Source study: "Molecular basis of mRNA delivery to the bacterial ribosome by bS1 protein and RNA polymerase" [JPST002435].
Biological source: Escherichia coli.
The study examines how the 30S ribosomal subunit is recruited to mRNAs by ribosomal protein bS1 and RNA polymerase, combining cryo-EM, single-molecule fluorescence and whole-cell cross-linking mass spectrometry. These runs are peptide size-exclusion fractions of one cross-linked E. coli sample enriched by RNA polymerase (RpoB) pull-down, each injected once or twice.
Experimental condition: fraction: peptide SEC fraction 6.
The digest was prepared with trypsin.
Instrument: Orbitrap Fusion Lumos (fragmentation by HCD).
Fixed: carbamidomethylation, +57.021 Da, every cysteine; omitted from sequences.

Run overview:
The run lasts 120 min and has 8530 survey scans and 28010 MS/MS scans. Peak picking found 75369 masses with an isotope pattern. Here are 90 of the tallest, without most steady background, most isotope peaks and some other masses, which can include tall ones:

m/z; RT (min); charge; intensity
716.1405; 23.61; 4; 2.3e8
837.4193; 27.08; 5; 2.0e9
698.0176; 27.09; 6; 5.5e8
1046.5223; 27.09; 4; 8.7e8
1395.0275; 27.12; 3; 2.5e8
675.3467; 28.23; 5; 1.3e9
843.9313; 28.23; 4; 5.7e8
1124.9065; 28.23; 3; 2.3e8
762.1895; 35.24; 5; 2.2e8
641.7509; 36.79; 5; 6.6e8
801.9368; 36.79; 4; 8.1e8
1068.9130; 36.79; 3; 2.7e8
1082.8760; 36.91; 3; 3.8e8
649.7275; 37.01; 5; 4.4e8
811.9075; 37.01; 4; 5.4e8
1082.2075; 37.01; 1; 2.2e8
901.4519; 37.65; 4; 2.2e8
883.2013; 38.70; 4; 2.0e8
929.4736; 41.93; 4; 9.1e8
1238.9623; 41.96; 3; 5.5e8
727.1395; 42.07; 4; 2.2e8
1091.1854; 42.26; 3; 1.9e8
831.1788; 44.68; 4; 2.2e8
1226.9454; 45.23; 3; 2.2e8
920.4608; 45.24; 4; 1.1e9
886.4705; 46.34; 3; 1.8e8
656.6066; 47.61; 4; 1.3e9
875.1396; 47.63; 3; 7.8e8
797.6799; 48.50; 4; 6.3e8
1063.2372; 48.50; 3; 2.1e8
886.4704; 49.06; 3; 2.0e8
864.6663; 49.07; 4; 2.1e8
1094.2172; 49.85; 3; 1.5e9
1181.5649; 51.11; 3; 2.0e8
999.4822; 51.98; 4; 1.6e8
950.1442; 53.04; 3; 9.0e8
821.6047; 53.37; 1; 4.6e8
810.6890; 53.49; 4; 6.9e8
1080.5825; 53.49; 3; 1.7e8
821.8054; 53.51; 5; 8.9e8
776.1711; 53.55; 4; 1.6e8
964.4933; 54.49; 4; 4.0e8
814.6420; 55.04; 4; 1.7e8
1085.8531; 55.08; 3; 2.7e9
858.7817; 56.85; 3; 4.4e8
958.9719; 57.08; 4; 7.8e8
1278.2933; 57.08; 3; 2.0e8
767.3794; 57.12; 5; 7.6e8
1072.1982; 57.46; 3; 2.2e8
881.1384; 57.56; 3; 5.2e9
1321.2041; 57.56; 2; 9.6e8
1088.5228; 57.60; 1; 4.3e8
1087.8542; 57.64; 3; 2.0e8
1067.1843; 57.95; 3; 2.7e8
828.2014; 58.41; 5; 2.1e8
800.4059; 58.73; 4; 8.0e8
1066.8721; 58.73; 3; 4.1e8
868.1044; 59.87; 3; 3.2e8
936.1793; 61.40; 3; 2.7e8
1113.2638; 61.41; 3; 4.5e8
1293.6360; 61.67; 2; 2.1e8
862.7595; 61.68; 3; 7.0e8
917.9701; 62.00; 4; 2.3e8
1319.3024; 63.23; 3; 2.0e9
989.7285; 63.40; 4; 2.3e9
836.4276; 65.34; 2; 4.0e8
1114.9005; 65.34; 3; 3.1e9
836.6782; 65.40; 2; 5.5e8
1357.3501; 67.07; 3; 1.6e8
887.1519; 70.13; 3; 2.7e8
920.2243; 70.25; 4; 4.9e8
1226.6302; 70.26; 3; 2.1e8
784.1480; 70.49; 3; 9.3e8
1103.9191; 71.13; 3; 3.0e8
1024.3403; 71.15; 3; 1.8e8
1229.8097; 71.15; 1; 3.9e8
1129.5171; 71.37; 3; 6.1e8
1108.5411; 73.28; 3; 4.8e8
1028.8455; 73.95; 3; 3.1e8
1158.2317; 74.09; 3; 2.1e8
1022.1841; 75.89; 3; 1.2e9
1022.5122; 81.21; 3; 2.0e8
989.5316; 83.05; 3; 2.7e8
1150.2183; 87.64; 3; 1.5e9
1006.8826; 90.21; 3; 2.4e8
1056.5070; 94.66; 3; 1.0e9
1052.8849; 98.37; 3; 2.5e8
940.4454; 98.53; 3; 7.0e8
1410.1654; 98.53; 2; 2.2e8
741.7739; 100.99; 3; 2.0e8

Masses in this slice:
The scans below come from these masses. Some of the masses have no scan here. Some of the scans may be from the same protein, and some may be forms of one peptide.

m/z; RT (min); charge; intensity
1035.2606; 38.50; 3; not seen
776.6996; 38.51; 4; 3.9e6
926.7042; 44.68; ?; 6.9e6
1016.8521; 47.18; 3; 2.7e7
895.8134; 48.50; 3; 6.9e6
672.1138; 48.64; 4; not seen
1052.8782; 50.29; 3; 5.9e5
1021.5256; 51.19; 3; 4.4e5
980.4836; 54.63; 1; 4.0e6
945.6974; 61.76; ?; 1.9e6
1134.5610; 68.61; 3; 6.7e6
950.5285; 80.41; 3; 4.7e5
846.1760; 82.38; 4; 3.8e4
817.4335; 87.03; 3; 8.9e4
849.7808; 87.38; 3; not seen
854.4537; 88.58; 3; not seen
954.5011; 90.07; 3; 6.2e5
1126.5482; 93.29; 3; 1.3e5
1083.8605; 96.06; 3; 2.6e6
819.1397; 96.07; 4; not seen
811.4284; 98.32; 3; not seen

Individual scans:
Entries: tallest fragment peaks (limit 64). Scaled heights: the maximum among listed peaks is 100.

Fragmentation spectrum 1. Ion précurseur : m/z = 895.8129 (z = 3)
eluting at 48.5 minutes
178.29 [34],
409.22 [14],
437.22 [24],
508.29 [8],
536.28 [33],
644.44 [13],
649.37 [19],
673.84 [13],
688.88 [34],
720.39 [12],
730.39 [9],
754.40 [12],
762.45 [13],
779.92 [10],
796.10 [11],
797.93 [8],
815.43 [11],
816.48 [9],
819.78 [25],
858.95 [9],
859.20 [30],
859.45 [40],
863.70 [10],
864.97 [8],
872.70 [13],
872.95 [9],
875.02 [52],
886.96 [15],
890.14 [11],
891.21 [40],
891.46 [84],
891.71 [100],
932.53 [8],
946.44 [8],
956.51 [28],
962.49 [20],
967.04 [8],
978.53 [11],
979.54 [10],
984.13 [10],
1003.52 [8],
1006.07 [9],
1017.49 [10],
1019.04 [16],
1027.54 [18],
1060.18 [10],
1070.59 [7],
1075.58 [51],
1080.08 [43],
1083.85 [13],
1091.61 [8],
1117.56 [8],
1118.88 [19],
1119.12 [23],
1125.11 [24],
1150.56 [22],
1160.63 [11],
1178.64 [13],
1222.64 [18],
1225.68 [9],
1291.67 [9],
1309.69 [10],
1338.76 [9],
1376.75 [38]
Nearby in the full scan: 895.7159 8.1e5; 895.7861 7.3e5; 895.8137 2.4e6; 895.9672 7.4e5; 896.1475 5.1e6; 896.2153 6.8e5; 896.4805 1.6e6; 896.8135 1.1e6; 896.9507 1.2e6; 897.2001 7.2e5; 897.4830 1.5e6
Peptide call: LDAHVLITDLSMPGDKYGDGITLIK (strong)
Source protein: Transcriptional regulatory protein RcsB (rcsB, P69409)
Assigned peaks: 644.44 = y6; 816.48 = y8; 979.54 = y9; 1376.75 = y13; 688.88 = y13^2+; 754.40 = y14^2+; 962.49 = y18^2+; 1019.04 = y19^2+; 1075.58 = y20^2+; 1125.11 = y21^2+; 796.10 = y22^3+; 819.78 = y23^3+; 437.22 = b4; 536.28 = b5; 649.37 = b6; 762.45 = b7; 978.53 = b9; 1091.61 = b10; 1178.64 = b11; 1309.69 = b12; 1160.63 = b11-18; 1291.67 = b12-18; 409.22 = a4; 508.29 = a5; 890.14 = precursor-17^3+

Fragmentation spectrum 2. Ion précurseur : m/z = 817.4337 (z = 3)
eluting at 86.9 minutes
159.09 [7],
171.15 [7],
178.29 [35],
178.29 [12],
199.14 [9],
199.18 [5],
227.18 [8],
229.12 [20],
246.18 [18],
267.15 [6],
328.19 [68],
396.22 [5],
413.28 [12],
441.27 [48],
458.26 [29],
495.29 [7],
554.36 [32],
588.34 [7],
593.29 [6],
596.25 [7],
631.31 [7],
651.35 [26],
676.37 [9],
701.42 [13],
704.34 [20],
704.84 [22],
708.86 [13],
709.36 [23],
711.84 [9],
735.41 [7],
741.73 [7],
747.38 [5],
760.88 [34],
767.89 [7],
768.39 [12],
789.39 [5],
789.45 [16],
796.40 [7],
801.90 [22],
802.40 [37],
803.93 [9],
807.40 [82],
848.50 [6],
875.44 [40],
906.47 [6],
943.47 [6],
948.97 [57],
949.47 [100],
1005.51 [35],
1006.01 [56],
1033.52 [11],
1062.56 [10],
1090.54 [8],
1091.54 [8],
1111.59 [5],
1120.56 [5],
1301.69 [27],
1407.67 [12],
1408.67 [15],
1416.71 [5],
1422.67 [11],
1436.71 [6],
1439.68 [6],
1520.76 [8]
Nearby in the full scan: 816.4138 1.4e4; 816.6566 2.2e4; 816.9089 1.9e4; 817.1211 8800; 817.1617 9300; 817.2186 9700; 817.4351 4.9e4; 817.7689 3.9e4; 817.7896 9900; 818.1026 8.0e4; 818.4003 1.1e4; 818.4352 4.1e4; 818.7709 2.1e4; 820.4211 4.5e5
Peptide call: IDVLIFFWDPLNAVPHDPDVK (very strong)
Source protein: Methylglyoxal synthase (mgsA, P0A732)
Assigned peaks: 246.18 = y2; 458.26 = y4; 807.40 = y7; 906.47 = y8; 1091.54 = y10; 1301.69 = y12; 651.35 = y12^2+; 1416.71 = y13; 708.86 = y13^2+; 801.90 = y14^2+; 875.44 = y15^2+; 948.97 = y16^2+; 1005.51 = y17^2+; 1111.59 = y19^2+; 229.12 = b2; 328.19 = b3; 441.27 = b4; 554.36 = b5; 701.42 = b6; 848.50 = b7; 789.39 = y7-18; 413.28 = a4; 199.18 = int. LI-28; 227.18 = int. LI; 396.22 = int. PLNA; 495.29 = int. PLNAV; 596.25 = int. FFWD; 159.09 = immonium W; 802.40 = y14^2+ iso1; 949.47 = y16^2+ iso1; 1006.01 = y17^2+ iso1

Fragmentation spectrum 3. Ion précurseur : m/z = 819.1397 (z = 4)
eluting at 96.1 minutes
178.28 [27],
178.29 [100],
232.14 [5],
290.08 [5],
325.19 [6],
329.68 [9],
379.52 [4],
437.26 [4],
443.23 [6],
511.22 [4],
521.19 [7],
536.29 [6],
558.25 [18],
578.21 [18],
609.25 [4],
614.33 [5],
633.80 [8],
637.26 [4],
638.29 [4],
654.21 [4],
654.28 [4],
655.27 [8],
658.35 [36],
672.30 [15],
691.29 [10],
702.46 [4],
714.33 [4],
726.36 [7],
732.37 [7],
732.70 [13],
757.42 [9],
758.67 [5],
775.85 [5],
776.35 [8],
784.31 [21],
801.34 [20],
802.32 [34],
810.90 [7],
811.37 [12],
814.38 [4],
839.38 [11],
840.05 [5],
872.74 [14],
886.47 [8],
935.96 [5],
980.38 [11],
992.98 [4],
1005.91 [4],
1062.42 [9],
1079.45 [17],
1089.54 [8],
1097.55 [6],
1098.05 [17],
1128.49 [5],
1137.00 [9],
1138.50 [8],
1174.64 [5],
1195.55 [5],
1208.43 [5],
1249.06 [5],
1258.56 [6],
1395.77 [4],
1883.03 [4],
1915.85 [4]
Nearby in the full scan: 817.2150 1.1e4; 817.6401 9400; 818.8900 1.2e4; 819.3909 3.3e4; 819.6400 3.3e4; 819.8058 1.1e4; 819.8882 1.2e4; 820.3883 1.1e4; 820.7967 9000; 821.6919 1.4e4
Peptide call: EGNNLYCEVPINFAMAALGGEIEVPTLDGR with an aluminium ion in place of three protons (+23.958 Da); the site is not settled (weak)
Source protein: Chaperone protein DnaJ (dnaJ, Q8XA65), if the peptide is right
Assigned peaks: 232.14 = y2; 658.35 = y6; 329.68 = y6^2+; 757.42 = y7; 886.47 = y8; 633.80 = y12^2+; 935.96 = y18^2+; 992.98 = y19^2+; 1098.05 = y21^2+; 980.38 = b8; 1079.45 = b9; 443.23 = y4-17; 1089.54 = y21-17^2+; 511.22 = b5-17; 1062.42 = b9-17; 325.19 = int. PIN

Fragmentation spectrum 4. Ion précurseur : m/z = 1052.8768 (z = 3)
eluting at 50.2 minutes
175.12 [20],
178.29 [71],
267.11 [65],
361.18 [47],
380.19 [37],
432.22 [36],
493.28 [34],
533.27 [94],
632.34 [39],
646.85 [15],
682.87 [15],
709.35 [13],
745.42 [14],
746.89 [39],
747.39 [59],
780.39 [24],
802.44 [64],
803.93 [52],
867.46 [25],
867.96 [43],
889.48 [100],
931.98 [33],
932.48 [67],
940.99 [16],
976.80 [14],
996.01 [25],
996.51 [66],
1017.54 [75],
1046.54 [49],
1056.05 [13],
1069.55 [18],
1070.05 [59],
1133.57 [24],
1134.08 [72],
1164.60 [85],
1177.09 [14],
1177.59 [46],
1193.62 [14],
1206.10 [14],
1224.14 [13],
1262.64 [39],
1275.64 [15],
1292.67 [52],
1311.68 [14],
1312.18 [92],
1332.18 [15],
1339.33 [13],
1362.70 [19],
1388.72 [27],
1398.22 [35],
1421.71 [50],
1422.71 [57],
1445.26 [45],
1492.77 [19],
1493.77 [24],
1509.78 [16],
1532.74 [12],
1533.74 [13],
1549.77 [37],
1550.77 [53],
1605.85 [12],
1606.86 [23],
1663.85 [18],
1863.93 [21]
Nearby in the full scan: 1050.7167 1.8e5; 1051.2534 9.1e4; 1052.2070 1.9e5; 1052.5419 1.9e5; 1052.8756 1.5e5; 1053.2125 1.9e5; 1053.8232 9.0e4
Peptide call: GQYRQQLTAWLQGQAELTIFGASDRYR (very weak) / NAMPYAEAGKLVTFGIVPDLPE(me)TGYGYIR (very weak)
More than one sequence is compatible with the scan.
Assigned peaks under the best match: 175.12 = y1; 1056.05 = y18^2+; 1262.64 = y22^2+; 1046.54 = b9; 1332.18 = b24^2+; 1133.57 = y20-17^2+

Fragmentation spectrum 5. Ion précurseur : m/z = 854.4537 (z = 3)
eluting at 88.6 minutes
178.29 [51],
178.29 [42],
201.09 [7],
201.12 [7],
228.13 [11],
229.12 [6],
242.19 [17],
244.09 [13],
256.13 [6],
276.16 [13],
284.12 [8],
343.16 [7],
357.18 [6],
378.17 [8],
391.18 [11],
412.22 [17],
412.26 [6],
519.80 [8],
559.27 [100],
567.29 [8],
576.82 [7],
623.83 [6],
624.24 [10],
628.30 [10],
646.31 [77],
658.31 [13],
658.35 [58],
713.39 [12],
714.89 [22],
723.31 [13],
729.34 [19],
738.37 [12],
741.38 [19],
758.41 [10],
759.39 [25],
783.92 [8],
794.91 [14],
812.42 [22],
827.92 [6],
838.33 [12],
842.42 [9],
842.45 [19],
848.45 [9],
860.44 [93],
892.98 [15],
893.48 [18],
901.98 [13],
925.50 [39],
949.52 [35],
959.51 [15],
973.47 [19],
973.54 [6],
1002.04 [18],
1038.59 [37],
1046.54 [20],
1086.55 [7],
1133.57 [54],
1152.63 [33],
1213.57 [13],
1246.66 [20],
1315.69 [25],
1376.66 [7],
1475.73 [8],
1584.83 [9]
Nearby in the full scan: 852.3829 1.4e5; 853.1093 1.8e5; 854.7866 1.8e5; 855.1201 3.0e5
Peptide call: LGVENDIALLNYLSSVTLSPADKD(me) (weak) / LGVENDIALLNYLSSVTLSPADK(me)D (very weak)
The site of the modification is ambiguous.
Source protein: Transcriptional regulatory protein RcsB (rcsB, P69409)
Assigned peaks under the best match: 276.16 = y2; 391.18 = y3; 559.27 = y5; 646.31 = y6; 759.39 = y7; 860.44 = y8; 959.51 = y9; 1046.54 = y10; 1133.57 = y11; 567.29 = y11^2+; 1246.66 = y12; 623.83 = y12^2+; 628.30 = b6; 741.38 = b7; 812.42 = b8; 925.50 = b9; 1038.59 = b10; 1152.63 = b11; 1315.69 = b12; 842.42 = y8-18; 901.98 = y17-18^2+; 1584.83 = b15-18; 242.19 = a3; 713.39 = a7; 848.45 = precursor-18^3+; 201.12 = int. LS; 228.13 = int. LN; 229.12 = int. VE; 244.09 = int. EN; 256.13 = int. SPA; 284.12 = int. PAD; 343.16 = int. VEN; 412.22 = int. PADK; 412.26 = int. ALLN

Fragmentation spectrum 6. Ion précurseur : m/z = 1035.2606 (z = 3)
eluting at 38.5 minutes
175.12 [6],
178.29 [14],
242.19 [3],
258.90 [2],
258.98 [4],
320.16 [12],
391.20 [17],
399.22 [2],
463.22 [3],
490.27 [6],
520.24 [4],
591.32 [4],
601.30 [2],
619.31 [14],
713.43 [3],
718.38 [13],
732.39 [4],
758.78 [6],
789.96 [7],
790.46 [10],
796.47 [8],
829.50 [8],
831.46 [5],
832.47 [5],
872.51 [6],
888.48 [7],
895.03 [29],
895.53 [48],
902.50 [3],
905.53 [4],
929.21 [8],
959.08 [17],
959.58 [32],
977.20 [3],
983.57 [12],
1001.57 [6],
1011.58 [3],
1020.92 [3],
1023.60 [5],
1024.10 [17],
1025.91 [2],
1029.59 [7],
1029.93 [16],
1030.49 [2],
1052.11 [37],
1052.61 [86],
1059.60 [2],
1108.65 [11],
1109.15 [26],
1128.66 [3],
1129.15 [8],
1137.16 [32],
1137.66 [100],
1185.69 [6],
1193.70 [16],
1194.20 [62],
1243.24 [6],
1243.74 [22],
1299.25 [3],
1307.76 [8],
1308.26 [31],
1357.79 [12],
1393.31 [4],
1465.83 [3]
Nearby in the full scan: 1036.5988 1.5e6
Peptide call: GVYAVEVLGLGEKPLPGVANIGTRPTVAGIR (strong)
Source protein: Bifunctional riboflavin kinase/FMN adenylyltransferase (ribF, P0AG42)
Assigned peaks: 175.12 = y1; 713.43 = y7; 789.96 = y16^2+; 895.03 = y18^2+; 959.08 = y19^2+; 1023.60 = y20^2+; 1052.11 = y21^2+; 1108.65 = y22^2+; 1137.16 = y23^2+; 1193.70 = y24^2+; 1243.24 = y25^2+; 1307.76 = y26^2+; 320.16 = b3; 391.20 = b4; 490.27 = b5; 619.31 = b6; 718.38 = b7; 831.46 = b8; 888.48 = b9; 1001.57 = b10; 1128.66 = y23-17^2+; 1299.25 = y26-17^2+; 1465.83 = y29-17^2+; 601.30 = b6-18; 983.57 = b10-18; 591.32 = a6; 1029.59 = precursor-17^3+; 399.22 = int. AVEV; 463.22 = int. YAVE; 790.46 = y16^2+ iso1; 832.47 = b8 iso1; 895.53 = y18^2+ iso1; 959.58 = y19^2+ iso1; 1029.93 = precursor-17^3+ iso1; 1052.61 = y21^2+ iso1; 1109.15 = y22^2+ iso1; 1129.15 = y23-17^2+ iso1

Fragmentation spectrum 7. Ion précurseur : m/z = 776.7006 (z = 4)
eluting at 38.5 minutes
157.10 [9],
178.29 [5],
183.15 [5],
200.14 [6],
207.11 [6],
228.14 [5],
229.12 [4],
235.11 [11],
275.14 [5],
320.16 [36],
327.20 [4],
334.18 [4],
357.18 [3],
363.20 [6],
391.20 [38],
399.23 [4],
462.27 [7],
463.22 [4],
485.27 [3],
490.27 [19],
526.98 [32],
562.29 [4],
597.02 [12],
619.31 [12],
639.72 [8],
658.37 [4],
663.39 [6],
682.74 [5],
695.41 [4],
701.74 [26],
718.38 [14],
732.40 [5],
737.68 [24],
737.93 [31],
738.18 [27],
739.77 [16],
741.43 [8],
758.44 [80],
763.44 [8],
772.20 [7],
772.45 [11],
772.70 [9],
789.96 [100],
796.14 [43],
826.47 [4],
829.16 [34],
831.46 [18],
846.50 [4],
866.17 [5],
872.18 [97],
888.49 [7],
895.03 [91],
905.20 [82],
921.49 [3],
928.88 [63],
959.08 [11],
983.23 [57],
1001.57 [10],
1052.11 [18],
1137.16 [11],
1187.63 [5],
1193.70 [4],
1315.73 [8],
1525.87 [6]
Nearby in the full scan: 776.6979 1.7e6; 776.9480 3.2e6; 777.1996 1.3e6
Same neutral mass as scan 6, at another charge and at about the same time. Recurring here: scan 6's b9, b10, y16^2+, y18^2+, y19^2+, y21^2+, y23^2+ and y24^2+.
Peptide call: GVYAVEVLGLGEKPLPGVANIGTRPTVAGIR (very strong)
Source protein: Bifunctional riboflavin kinase/FMN adenylyltransferase (ribF, P0AG42)
Assigned peaks: 663.39 = y13^2+; 741.43 = y15^2+; 789.96 = y16^2+; 526.98 = y16^3+; 846.50 = y17^2+; 895.03 = y18^2+; 597.02 = y18^3+; 959.08 = y19^2+; 639.72 = y19^3+; 682.74 = y20^3+; 1052.11 = y21^2+; 701.74 = y21^3+; 1137.16 = y23^2+; 758.44 = y23^3+; 1193.70 = y24^2+; 796.14 = y24^3+; 829.16 = y25^3+; 872.18 = y26^3+; 905.20 = y27^3+; 928.88 = y28^3+; 983.23 = y29^3+; 737.68 = y29^4+; 157.10 = b2; 320.16 = b3; 391.20 = b4; 490.27 = b5; 619.31 = b6; 718.38 = b7; 831.46 = b8; 888.49 = b9; 1001.57 = b10; 1187.63 = b12; 1315.73 = b13; 658.37 = b13^2+; 1525.87 = b15; 763.44 = b15^2+; 363.20 = a4; 462.27 = a5; 772.20 = precursor-18^4+; 772.45 = precursor-17^4+; 200.14 = int. NI-28; 207.11 = int. YA-28; 228.14 = int. NI; 229.12 = int. VE; 235.11 = int. YA; 334.18 = int. VYA; 357.18 = int. GLGE; 399.23 = int. AVEV; 463.22 = int. YAVE; 737.93 = y29^4+ iso1; 738.18 = y29^4+ iso2; 772.70 = precursor-17^4+ iso1

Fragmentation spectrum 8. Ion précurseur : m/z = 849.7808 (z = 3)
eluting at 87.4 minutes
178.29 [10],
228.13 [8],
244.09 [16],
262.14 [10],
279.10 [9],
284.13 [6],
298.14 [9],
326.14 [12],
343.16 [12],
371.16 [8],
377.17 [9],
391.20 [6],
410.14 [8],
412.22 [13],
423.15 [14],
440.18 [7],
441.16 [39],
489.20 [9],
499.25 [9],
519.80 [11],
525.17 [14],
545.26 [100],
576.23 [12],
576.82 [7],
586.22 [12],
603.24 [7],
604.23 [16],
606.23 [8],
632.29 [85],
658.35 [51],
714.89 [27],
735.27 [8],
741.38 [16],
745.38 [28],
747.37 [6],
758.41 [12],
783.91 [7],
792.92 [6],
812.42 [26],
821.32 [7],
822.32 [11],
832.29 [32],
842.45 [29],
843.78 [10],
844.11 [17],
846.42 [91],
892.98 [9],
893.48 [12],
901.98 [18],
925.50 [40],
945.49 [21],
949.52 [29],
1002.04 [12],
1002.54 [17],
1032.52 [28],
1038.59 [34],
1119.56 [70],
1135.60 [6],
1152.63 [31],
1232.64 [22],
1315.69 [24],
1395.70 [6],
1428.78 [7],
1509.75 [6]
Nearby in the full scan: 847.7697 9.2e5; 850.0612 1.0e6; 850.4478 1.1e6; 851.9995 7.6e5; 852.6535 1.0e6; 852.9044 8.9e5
Peptide call: LGVENDIALLNYLSSVTLSPADKD (very strong)
Source protein: Transcriptional regulatory protein RcsB (rcsB, P69409)
Assigned peaks: 262.14 = y2; 377.17 = y3; 545.26 = y5; 632.29 = y6; 745.38 = y7; 846.42 = y8; 945.49 = y9; 1032.52 = y10; 1119.56 = y11; 1232.64 = y12; 1395.70 = y13; 1509.75 = y14; 741.38 = b7; 812.42 = b8; 925.50 = b9; 1038.59 = b10; 1152.63 = b11; 1315.69 = b12; 1428.78 = b13; 1135.60 = b11-17; 843.78 = precursor-18^3+; 844.11 = precursor-17^3+; 228.13 = int. LN; 244.09 = int. EN; 284.13 = int. PAD; 343.16 = int. VEN; 371.16 = int. SPAD; 391.20 = int. LNY; 412.22 = int. PADK

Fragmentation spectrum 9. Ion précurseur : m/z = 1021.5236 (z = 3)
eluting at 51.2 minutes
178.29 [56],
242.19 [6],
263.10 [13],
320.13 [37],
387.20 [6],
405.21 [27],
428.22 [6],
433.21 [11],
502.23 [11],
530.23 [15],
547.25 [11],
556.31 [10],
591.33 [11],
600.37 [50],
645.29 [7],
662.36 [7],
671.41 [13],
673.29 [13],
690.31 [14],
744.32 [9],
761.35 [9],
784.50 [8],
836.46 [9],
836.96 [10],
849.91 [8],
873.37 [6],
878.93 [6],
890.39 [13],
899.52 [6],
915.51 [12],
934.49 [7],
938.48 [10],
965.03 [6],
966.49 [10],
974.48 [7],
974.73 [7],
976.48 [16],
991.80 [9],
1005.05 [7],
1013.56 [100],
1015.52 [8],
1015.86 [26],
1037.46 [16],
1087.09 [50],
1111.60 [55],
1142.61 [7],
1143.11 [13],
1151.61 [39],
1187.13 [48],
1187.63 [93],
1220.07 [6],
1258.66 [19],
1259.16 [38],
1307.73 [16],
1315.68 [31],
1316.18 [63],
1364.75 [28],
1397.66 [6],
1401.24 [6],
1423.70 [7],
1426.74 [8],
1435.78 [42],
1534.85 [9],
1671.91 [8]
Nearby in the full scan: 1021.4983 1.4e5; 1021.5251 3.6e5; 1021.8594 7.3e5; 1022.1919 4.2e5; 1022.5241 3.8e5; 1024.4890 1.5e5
Peptide call: FDGLNE(me)AEFPGTVHVAGPVPDDIAPGSVLK (strong)
Source protein: PTS system glucitol/sorbitol-specific EIIA component (srlB, P05706)
Assigned peaks: 600.37 = y6; 671.41 = y7; 784.50 = y8; 899.52 = y9; 1111.60 = y11; 556.31 = y11^2+; 1307.73 = y13; 1364.75 = y14; 1435.78 = y15; 1534.85 = y16; 1671.91 = y17; 836.46 = y17^2+; 965.03 = y20^2+; 1013.56 = y21^2+; 1087.09 = y22^2+; 1151.61 = y23^2+; 1187.13 = y24^2+; 1258.66 = y25^2+; 1315.68 = y26^2+; 263.10 = b2; 320.13 = b3; 433.21 = b4; 547.25 = b5; 690.31 = b6; 761.35 = b7; 890.39 = b8; 1037.46 = b9; 849.91 = b16^2+; 976.48 = b19^2+; 242.19 = y2-18; 1142.61 = y23-18^2+; 1143.11 = y23-17^2+; 530.23 = b5-17; 673.29 = b6-17; 744.32 = b7-17; 873.37 = b8-17; 405.21 = a4; 1015.52 = precursor-18^3+; 1015.86 = precursor-17^3+; 428.22 = int. GLNE(me); 591.33 = int. PGTVHV; 836.96 = y17^2+ iso1; 1187.63 = y24^2+ iso1; 1259.16 = y25^2+ iso1; 1316.18 = y26^2+ iso1

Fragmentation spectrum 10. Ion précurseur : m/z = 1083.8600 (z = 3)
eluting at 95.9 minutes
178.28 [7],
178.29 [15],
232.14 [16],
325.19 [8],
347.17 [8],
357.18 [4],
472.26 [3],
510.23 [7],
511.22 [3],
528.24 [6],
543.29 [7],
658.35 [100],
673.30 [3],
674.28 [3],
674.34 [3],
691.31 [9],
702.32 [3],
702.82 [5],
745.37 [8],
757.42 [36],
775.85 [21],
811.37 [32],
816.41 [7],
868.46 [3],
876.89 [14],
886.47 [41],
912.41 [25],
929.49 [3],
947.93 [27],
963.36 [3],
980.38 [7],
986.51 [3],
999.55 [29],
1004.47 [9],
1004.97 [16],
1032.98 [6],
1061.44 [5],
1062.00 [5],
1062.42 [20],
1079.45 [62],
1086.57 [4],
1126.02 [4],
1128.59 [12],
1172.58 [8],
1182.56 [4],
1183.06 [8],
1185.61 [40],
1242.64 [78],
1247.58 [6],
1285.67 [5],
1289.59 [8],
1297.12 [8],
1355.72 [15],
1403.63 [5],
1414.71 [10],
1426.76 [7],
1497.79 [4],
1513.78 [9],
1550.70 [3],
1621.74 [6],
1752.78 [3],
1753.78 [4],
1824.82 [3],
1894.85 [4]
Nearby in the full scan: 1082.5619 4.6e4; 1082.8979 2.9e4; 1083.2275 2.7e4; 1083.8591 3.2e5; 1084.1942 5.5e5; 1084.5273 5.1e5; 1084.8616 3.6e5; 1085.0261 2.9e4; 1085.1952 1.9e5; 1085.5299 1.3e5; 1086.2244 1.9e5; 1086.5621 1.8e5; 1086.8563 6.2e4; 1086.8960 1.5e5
Peptide call: EGNNLYCEVPINFAMAALGGEIEVPTLDGR (strong) / GENNLYCEVPINFAMAALGGEIEVPTLDGR (very weak)
Two adjacent residues could be the other way round.
Source protein: Chaperone protein DnaJ (dnaJ, Q8XA65)
Assigned peaks under the best match: 232.14 = y2; 347.17 = y3; 658.35 = y6; 757.42 = y7; 886.47 = y8; 999.55 = y9; 1128.59 = y10; 1185.61 = y11; 1242.64 = y12; 1355.72 = y13; 1426.76 = y14; 1497.79 = y15; 528.24 = b5; 691.31 = b6; 980.38 = b8; 1079.45 = b9; 1289.59 = b11; 1403.63 = b12; 1550.70 = b13; 1621.74 = b14; 1752.78 = b15; 1894.85 = b17; 543.29 = y5-18; 868.46 = y8-18; 510.23 = b5-18; 511.22 = b5-17; 673.30 = b6-18; 674.28 = b6-17; 963.36 = b8-17; 1061.44 = b9-18; 1062.42 = b9-17; 325.19 = int. PIN; 357.18 = int. LGGE; 472.26 = int. PINF; 674.34 = int. PINFAM; 1753.78 = b15 iso1

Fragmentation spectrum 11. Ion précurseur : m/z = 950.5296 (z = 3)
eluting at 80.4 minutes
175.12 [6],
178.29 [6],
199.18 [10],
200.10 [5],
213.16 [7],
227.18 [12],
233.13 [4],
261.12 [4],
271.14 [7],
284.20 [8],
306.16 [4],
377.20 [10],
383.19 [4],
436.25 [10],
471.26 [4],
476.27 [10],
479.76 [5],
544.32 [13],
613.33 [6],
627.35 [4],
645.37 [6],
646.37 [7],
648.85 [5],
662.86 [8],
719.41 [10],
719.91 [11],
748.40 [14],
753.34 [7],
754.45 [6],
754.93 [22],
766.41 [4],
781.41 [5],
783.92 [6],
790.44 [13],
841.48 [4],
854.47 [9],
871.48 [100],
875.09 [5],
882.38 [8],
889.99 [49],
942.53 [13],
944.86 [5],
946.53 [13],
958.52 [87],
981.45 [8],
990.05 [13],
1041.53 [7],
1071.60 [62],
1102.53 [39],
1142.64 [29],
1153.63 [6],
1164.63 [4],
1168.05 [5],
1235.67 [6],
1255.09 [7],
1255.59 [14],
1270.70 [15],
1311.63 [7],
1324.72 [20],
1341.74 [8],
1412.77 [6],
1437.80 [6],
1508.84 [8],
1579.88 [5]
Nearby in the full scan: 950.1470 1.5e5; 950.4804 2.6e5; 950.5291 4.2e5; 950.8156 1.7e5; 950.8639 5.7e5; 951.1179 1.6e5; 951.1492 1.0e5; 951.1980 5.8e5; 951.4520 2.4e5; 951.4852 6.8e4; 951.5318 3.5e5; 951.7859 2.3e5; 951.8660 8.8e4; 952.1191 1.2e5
Peptide call: VIAPYPLSTPVADIAAQALSPQGIVAMR (very strong)
Source protein: Histidinol-phosphate aminotransferase (hisC, P06986)
Assigned peaks: 175.12 = y1; 306.16 = y2; 377.20 = y3; 476.27 = y4; 646.37 = y6; 871.48 = y8; 436.25 = y8^2+; 958.52 = y9; 479.76 = y9^2+; 1071.60 = y10; 1142.64 = y11; 1270.70 = y12; 1341.74 = y13; 1412.77 = y14; 1153.63 = y23^2+; 213.16 = b2; 284.20 = b3; 544.32 = b5; 754.45 = b7; 841.48 = b8; 942.53 = b9; 1324.72 = b13; 1437.80 = b14; 1508.84 = b15; 1579.88 = b16; 662.86 = y13-17^2+; 754.93 = y15-17^2+; 944.86 = precursor-17^3+; 200.10 = int. AQ; 233.13 = int. PY-28; 261.12 = int. PY; 271.14 = int. AAQ; 383.19 = int. PVAD; 471.26 = int. PYPL

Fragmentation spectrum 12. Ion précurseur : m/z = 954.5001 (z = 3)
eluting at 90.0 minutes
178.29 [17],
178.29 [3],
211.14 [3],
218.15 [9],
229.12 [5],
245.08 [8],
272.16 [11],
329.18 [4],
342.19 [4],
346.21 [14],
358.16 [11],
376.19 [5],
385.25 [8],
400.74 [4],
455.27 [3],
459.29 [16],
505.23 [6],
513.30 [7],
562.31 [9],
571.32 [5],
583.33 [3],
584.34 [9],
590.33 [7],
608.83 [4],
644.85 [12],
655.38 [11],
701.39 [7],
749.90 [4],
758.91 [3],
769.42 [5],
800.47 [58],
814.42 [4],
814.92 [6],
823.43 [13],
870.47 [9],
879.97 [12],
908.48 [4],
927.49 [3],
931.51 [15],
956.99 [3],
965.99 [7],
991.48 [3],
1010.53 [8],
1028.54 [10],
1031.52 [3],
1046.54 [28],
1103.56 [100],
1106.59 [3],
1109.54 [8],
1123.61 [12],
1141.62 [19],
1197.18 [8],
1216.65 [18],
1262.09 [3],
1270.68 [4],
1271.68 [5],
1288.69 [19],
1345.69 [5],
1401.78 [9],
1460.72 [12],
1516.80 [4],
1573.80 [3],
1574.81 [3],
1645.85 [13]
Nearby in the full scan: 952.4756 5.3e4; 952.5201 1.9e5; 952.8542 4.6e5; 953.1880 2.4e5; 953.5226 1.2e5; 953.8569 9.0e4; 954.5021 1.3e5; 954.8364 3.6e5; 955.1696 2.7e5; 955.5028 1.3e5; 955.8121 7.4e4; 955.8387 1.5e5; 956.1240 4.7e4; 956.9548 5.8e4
Peptide call: TGLIQAANTGTLFLDEIGDMPLMLQAK (very strong)
Source protein: Putative uric acid sigma-54-dependent transcriptional regulator UacR (uacR, Q46802)
Assigned peaks: 218.15 = y2; 346.21 = y3; 459.29 = y4; 590.33 = y5; 800.47 = y7; 400.74 = y7^2+; 931.51 = y8; 1046.54 = y9; 1103.56 = y10; 1216.65 = y11; 608.83 = y11^2+; 1345.69 = y12; 1460.72 = y13; 1573.80 = y14; 272.16 = b3; 385.25 = b4; 513.30 = b5; 584.34 = b6; 655.38 = b7; 769.42 = b8; 870.47 = b9; 927.49 = b10; 1028.54 = b11; 1141.62 = b12; 1288.69 = b13; 1401.78 = b14; 1516.80 = b15; 1645.85 = b16; 329.18 = y3-17; 908.48 = y16-18^2+; 1010.53 = b11-18; 1123.61 = b12-18; 1270.68 = b13-18; 1271.68 = b13-17; 211.14 = int. PL; 229.12 = int. LD; 245.08 = int. DE; 342.19 = int. MPL; 358.16 = int. LDE; 376.19 = int. FLD; 455.27 = int. PLML; 505.23 = int. FLDE; 583.33 = int. PLMLQ; 1574.81 = y14 iso1

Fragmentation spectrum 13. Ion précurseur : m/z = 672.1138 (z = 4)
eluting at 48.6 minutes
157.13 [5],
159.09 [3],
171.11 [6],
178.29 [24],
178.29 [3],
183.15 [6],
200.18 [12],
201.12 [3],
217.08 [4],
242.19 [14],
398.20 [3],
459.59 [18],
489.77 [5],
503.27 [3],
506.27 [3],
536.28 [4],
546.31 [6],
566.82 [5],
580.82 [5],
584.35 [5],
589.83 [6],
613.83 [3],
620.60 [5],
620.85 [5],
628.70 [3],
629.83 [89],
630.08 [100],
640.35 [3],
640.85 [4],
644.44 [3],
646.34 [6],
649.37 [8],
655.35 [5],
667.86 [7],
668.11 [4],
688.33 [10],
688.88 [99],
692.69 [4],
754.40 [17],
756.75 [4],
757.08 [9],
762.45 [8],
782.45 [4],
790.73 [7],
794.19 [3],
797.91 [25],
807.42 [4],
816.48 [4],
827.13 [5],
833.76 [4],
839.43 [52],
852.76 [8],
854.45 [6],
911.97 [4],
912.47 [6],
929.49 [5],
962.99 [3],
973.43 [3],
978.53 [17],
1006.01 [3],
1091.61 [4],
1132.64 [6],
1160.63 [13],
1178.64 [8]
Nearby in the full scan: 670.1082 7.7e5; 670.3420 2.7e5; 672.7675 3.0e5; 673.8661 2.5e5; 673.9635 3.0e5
The same neutral mass as scan 1, at another charge and at about the same time. Recurring here: that scan's b7, b9, b10, b11, y6, y8, y13^2+ and y14^2+.
Peptide call: LDAHVLITDLSMPGDKYGDGITLIK (strong)
Source protein: Transcriptional regulatory protein RcsB (rcsB, P69409)
Assigned peaks: 644.44 = y6; 816.48 = y8; 640.35 = y12^2+; 688.88 = y13^2+; 459.59 = y13^3+; 754.40 = y14^2+; 503.27 = y14^3+; 797.91 = y15^2+; 854.45 = y16^2+; 911.97 = y17^2+; 536.28 = b5; 649.37 = b6; 762.45 = b7; 978.53 = b9; 489.77 = b9^2+; 1091.61 = b10; 546.31 = b10^2+; 1178.64 = b11; 589.83 = b11^2+; 655.35 = b12^2+; 242.19 = y2-18; 1160.63 = b11-18; 580.82 = b11-18^2+; 646.34 = b12-18^2+; 201.12 = a2; 667.86 = precursor-17^4+; 398.20 = int. PGDK; 640.85 = y12^2+ iso1; 668.11 = precursor-17^4+ iso1; 912.47 = y17^2+ iso1

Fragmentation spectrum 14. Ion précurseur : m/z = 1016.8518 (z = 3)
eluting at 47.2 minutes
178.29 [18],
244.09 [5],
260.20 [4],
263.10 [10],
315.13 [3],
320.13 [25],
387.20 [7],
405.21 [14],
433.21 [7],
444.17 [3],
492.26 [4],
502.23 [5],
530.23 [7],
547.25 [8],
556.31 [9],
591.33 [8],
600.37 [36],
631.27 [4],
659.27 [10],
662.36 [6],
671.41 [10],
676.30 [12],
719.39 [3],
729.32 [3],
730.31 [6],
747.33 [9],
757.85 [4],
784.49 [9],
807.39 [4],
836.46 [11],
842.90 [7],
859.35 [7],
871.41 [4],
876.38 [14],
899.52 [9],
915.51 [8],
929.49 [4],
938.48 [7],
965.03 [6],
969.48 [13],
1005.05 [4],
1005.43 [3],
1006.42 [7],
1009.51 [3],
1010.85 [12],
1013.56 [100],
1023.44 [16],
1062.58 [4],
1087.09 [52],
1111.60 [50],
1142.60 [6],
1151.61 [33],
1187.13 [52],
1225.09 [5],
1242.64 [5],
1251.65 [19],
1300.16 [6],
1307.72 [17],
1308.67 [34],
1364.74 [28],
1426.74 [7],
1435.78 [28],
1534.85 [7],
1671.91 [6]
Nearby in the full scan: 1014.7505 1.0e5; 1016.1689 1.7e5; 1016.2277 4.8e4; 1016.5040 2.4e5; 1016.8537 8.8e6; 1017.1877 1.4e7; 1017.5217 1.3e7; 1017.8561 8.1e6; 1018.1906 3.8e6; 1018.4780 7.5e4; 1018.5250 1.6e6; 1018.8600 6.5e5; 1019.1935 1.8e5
Against scan 9, the neutral mass is about 14.02 Da lighter. The peaks in common include that scan's y16, y17, y17^2+, y20^2+, y21^2+, y22^2+, y23^2+ and y24^2+. Shifted by that mass, divided by the ion's charge: scan 9's b6 to 676.30, b7 to 747.33, b8 to 876.38, b9 to 1023.44, b16^2+ to 842.90.
Peptide call: FDGLNEAEFPGTVHVAGPVPDDIAPGSVLK (very strong)
Source protein: PTS system glucitol/sorbitol-specific EIIA component (srlB, P05706)
Assigned peaks: 260.20 = y2; 600.37 = y6; 671.41 = y7; 784.49 = y8; 899.52 = y9; 1111.60 = y11; 556.31 = y11^2+; 1307.72 = y13; 1364.74 = y14; 1435.78 = y15; 1534.85 = y16; 1671.91 = y17; 836.46 = y17^2+; 965.03 = y20^2+; 1013.56 = y21^2+; 1087.09 = y22^2+; 1151.61 = y23^2+; 1187.13 = y24^2+; 1251.65 = y25^2+; 1308.67 = y26^2+; 929.49 = y28^3+; 263.10 = b2; 320.13 = b3; 433.21 = b4; 547.25 = b5; 676.30 = b6; 747.33 = b7; 876.38 = b8; 1023.44 = b9; 757.85 = b14^2+; 807.39 = b15^2+; 842.90 = b16^2+; 871.41 = b17^2+; 969.48 = b19^2+; 1225.09 = b24^2+; 1142.60 = y23-18^2+; 1242.64 = y25-18^2+; 1300.16 = y26-17^2+; 530.23 = b5-17; 659.27 = b6-17; 729.32 = b7-18; 730.31 = b7-17; 859.35 = b8-17; 1005.43 = b9-18; 1006.42 = b9-17; 405.21 = a4; 1010.85 = precursor-18^3+; 244.09 = int. NE; 315.13 = int. NEA; 444.17 = int. NEAE; 492.26 = int. PGTVH; 591.33 = int. PGTVHV

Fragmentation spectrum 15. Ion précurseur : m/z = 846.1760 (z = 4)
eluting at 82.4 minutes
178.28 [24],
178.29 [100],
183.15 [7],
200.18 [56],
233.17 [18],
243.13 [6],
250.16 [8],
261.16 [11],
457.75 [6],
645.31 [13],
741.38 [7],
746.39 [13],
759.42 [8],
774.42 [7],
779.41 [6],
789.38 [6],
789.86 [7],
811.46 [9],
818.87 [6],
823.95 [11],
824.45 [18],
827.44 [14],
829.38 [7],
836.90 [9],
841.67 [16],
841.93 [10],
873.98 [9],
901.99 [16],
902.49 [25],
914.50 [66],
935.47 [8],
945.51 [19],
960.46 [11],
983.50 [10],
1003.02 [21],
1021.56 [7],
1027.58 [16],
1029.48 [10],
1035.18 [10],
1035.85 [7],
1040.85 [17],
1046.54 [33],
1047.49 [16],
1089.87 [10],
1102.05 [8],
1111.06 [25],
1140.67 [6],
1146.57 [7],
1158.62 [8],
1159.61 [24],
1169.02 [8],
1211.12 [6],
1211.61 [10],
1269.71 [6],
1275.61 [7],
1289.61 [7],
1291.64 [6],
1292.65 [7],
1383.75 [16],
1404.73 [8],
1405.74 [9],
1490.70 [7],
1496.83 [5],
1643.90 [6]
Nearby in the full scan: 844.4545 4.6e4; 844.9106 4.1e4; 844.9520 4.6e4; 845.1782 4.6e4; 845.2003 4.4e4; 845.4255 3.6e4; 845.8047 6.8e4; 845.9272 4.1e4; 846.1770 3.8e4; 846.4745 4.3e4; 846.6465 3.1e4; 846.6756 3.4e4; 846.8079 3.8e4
Peptide call: no peptide assigned
Part of the spectrum fits: IFETNHAFSIESDSGVELFVHFGIDTVELK (4+), giving 261.16 = b2; 960.46 = b8; 1021.56 = y9; 1047.49 = b9; 1158.62 = y10; 1289.61 = b11

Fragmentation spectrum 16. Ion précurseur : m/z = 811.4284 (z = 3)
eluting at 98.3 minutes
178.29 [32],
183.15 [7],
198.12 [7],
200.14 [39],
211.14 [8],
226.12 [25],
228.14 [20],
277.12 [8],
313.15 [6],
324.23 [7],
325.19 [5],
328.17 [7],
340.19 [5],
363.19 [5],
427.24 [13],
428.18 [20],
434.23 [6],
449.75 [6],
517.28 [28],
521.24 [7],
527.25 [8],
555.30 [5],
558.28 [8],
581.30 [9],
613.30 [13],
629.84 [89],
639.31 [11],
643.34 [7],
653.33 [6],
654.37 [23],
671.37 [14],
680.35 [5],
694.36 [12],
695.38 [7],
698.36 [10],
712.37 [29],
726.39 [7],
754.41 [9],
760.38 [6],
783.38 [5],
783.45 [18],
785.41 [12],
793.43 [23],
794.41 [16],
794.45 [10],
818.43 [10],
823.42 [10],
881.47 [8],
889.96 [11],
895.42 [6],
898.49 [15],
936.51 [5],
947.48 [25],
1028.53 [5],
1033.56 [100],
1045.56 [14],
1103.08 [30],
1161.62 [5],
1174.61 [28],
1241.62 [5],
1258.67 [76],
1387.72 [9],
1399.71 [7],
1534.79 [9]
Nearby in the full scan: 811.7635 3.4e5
Peptide call: NLPVMVMLFEPQPLELFATDK (very strong)
Source protein: Bifunctional riboflavin kinase/FMN adenylyltransferase (ribF, P0AG42)
Assigned peaks: 363.19 = y3; 434.23 = y4; 581.30 = y5; 823.42 = y7; 936.51 = y8; 1033.56 = y9; 517.28 = y9^2+; 1161.62 = y10; 1258.67 = y11; 629.84 = y11^2+; 1387.72 = y12; 694.36 = y12^2+; 1534.79 = y13; 889.96 = y15^2+; 1103.08 = y19^2+; 228.14 = b2; 325.19 = b3; 555.30 = b5; 654.37 = b6; 785.41 = b7; 898.49 = b8; 1045.56 = b9; 1174.61 = b10; 1399.71 = b12; 881.47 = b8-17; 1028.53 = b9-17; 200.14 = a2; 183.15 = int. LP-28; 198.12 = int. PQ-28; 211.14 = int. LP; 226.12 = int. PQ; 277.12 = int. FE; 328.17 = int. PVM; 340.19 = int. PLE; 427.24 = int. PVMV; 521.24 = int. MLFE; 558.28 = int. PVMVM; 671.37 = int. PVMVML

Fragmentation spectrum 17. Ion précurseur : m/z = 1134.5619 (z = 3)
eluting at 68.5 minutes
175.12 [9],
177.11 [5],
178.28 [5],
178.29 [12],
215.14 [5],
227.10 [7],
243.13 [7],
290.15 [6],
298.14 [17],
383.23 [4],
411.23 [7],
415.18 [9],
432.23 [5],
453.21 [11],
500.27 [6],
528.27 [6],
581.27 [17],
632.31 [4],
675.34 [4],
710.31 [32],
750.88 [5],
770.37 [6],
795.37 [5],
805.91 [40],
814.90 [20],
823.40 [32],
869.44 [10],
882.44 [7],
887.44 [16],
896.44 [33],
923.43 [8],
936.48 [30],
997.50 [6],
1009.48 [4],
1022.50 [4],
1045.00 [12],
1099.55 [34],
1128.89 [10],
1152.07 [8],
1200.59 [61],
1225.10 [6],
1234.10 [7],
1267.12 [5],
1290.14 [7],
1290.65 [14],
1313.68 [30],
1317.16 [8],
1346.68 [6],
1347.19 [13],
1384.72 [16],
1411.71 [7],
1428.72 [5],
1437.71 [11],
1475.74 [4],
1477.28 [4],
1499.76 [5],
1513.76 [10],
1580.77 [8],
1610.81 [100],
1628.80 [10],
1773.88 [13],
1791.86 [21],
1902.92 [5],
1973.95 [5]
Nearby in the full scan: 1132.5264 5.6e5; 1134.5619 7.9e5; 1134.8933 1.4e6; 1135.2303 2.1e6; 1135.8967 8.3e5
Peptide call: QLAHEKGLLM(ox)MGPDCGTAIINGAALCFGNAVR (very weak)
Assigned peaks: 175.12 = y1; 823.40 = y7; 936.48 = y8; 1580.77 = y30^2+; 290.15 = b5^2+; 1290.14 = b25^2+; 1628.80 = y31-17^2+; 432.23 = b4-18; 1791.86 = b17-64; 1225.10 = b24-17^2+; 1128.89 = precursor-17^3+; 1290.65 = b25^2+ iso1

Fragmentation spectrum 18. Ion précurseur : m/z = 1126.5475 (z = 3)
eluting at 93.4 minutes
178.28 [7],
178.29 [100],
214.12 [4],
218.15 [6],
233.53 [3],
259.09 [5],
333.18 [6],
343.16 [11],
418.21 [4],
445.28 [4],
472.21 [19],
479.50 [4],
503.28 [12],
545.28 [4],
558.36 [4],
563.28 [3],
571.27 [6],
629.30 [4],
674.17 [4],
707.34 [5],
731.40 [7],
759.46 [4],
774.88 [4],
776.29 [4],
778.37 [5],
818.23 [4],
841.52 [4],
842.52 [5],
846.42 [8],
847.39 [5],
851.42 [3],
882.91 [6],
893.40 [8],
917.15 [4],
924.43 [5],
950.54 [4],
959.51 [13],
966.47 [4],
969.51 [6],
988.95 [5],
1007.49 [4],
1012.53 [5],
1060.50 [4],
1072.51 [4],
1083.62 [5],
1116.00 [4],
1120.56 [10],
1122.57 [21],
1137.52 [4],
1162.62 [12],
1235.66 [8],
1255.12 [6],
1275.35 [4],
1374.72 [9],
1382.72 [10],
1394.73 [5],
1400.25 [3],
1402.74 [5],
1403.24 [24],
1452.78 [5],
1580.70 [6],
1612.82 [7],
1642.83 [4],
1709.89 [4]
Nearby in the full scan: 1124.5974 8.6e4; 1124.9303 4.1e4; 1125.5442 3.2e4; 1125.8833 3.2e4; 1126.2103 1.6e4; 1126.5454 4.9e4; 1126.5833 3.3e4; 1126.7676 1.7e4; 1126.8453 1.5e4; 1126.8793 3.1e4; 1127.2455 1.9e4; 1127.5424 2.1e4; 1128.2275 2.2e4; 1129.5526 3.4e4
Peptide call: GTIQYLQDCATEAEIATEFLYIDDIGLGEK with an M+1 precursor (strong)
Source protein: Putative acid--amine ligase YgiC (ygiC, P0ADT7)
Assigned peaks: 333.18 = y3; 503.28 = y5; 731.40 = y7; 846.42 = y8; 959.51 = y9; 1122.57 = y10; 1235.66 = y11; 1382.72 = y12; 1612.82 = y14; 563.28 = b5; 1580.70 = b14; 545.28 = b5-18

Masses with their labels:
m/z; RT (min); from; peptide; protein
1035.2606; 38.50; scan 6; GVYAVEVLGLGEKPLPGVANIGTRPTVAGIR; ribF
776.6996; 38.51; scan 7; GVYAVEVLGLGEKPLPGVANIGTRPTVAGIR; ribF
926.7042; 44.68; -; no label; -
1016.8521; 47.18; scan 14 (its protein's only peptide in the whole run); FDGLNEAEFPGTVHVAGPVPDDIAPGSVLK; srlB (rests on one peptide)
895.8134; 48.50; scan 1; LDAHVLITDLSMPGDKYGDGITLIK; rcsB
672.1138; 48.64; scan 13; LDAHVLITDLSMPGDKYGDGITLIK; rcsB
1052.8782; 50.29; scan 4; GQYRQQLTAWLQGQAELTIFGASDRYR (only a guess); -
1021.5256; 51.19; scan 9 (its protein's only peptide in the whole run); FDGLNE(me)AEFPGTVHVAGPVPDDIAPGSVLK; srlB (rests on one peptide)
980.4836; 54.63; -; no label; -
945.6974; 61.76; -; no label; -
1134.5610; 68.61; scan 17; QLAHEKGLLM(ox)MGPDCGTAIINGAALCFGNAVR (only a guess); -
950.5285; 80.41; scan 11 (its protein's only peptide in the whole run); VIAPYPLSTPVADIAAQALSPQGIVAMR; hisC (rests on one peptide)
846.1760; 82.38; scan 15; no label; -
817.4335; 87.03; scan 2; IDVLIFFWDPLNAVPHDPDVK; mgsA
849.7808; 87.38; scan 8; LGVENDIALLNYLSSVTLSPADKD; rcsB
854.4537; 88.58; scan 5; LGVENDIALLNYLSSVTLSPADKD(me) (site uncertain); rcsB
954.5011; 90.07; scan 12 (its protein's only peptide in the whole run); TGLIQAANTGTLFLDEIGDMPLMLQAK; uacR (rests on one peptide)
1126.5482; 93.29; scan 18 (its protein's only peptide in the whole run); GTIQYLQDCATEAEIATEFLYIDDIGLGEK with an M+1 precursor; ygiC (rests on one peptide)
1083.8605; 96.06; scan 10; EGNNLYCEVPINFAMAALGGEIEVPTLDGR; dnaJ
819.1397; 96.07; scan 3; EGNNLYCEVPINFAMAALGGEIEVPTLDGR and an aluminium ion in place of three protons (+23.958 Da), position not fixed by the fragments (only a guess); dnaJ, if the peptide is right
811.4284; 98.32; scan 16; NLPVMVMLFEPQPLELFATDK; ribF

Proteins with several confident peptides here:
- Scans 1, 5, 8 and 13: 2 peptides of Transcriptional regulatory protein RcsB (rcsB, P69409). These scans cover residues 48-72 and 193-216 of its 216 residues.
- Scans 6, 7 and 16: 2 peptides of Bifunctional riboflavin kinase/FMN adenylyltransferase (ribF, P0AG42). These scans cover residues 47-67 and 223-253 of its 313 residues.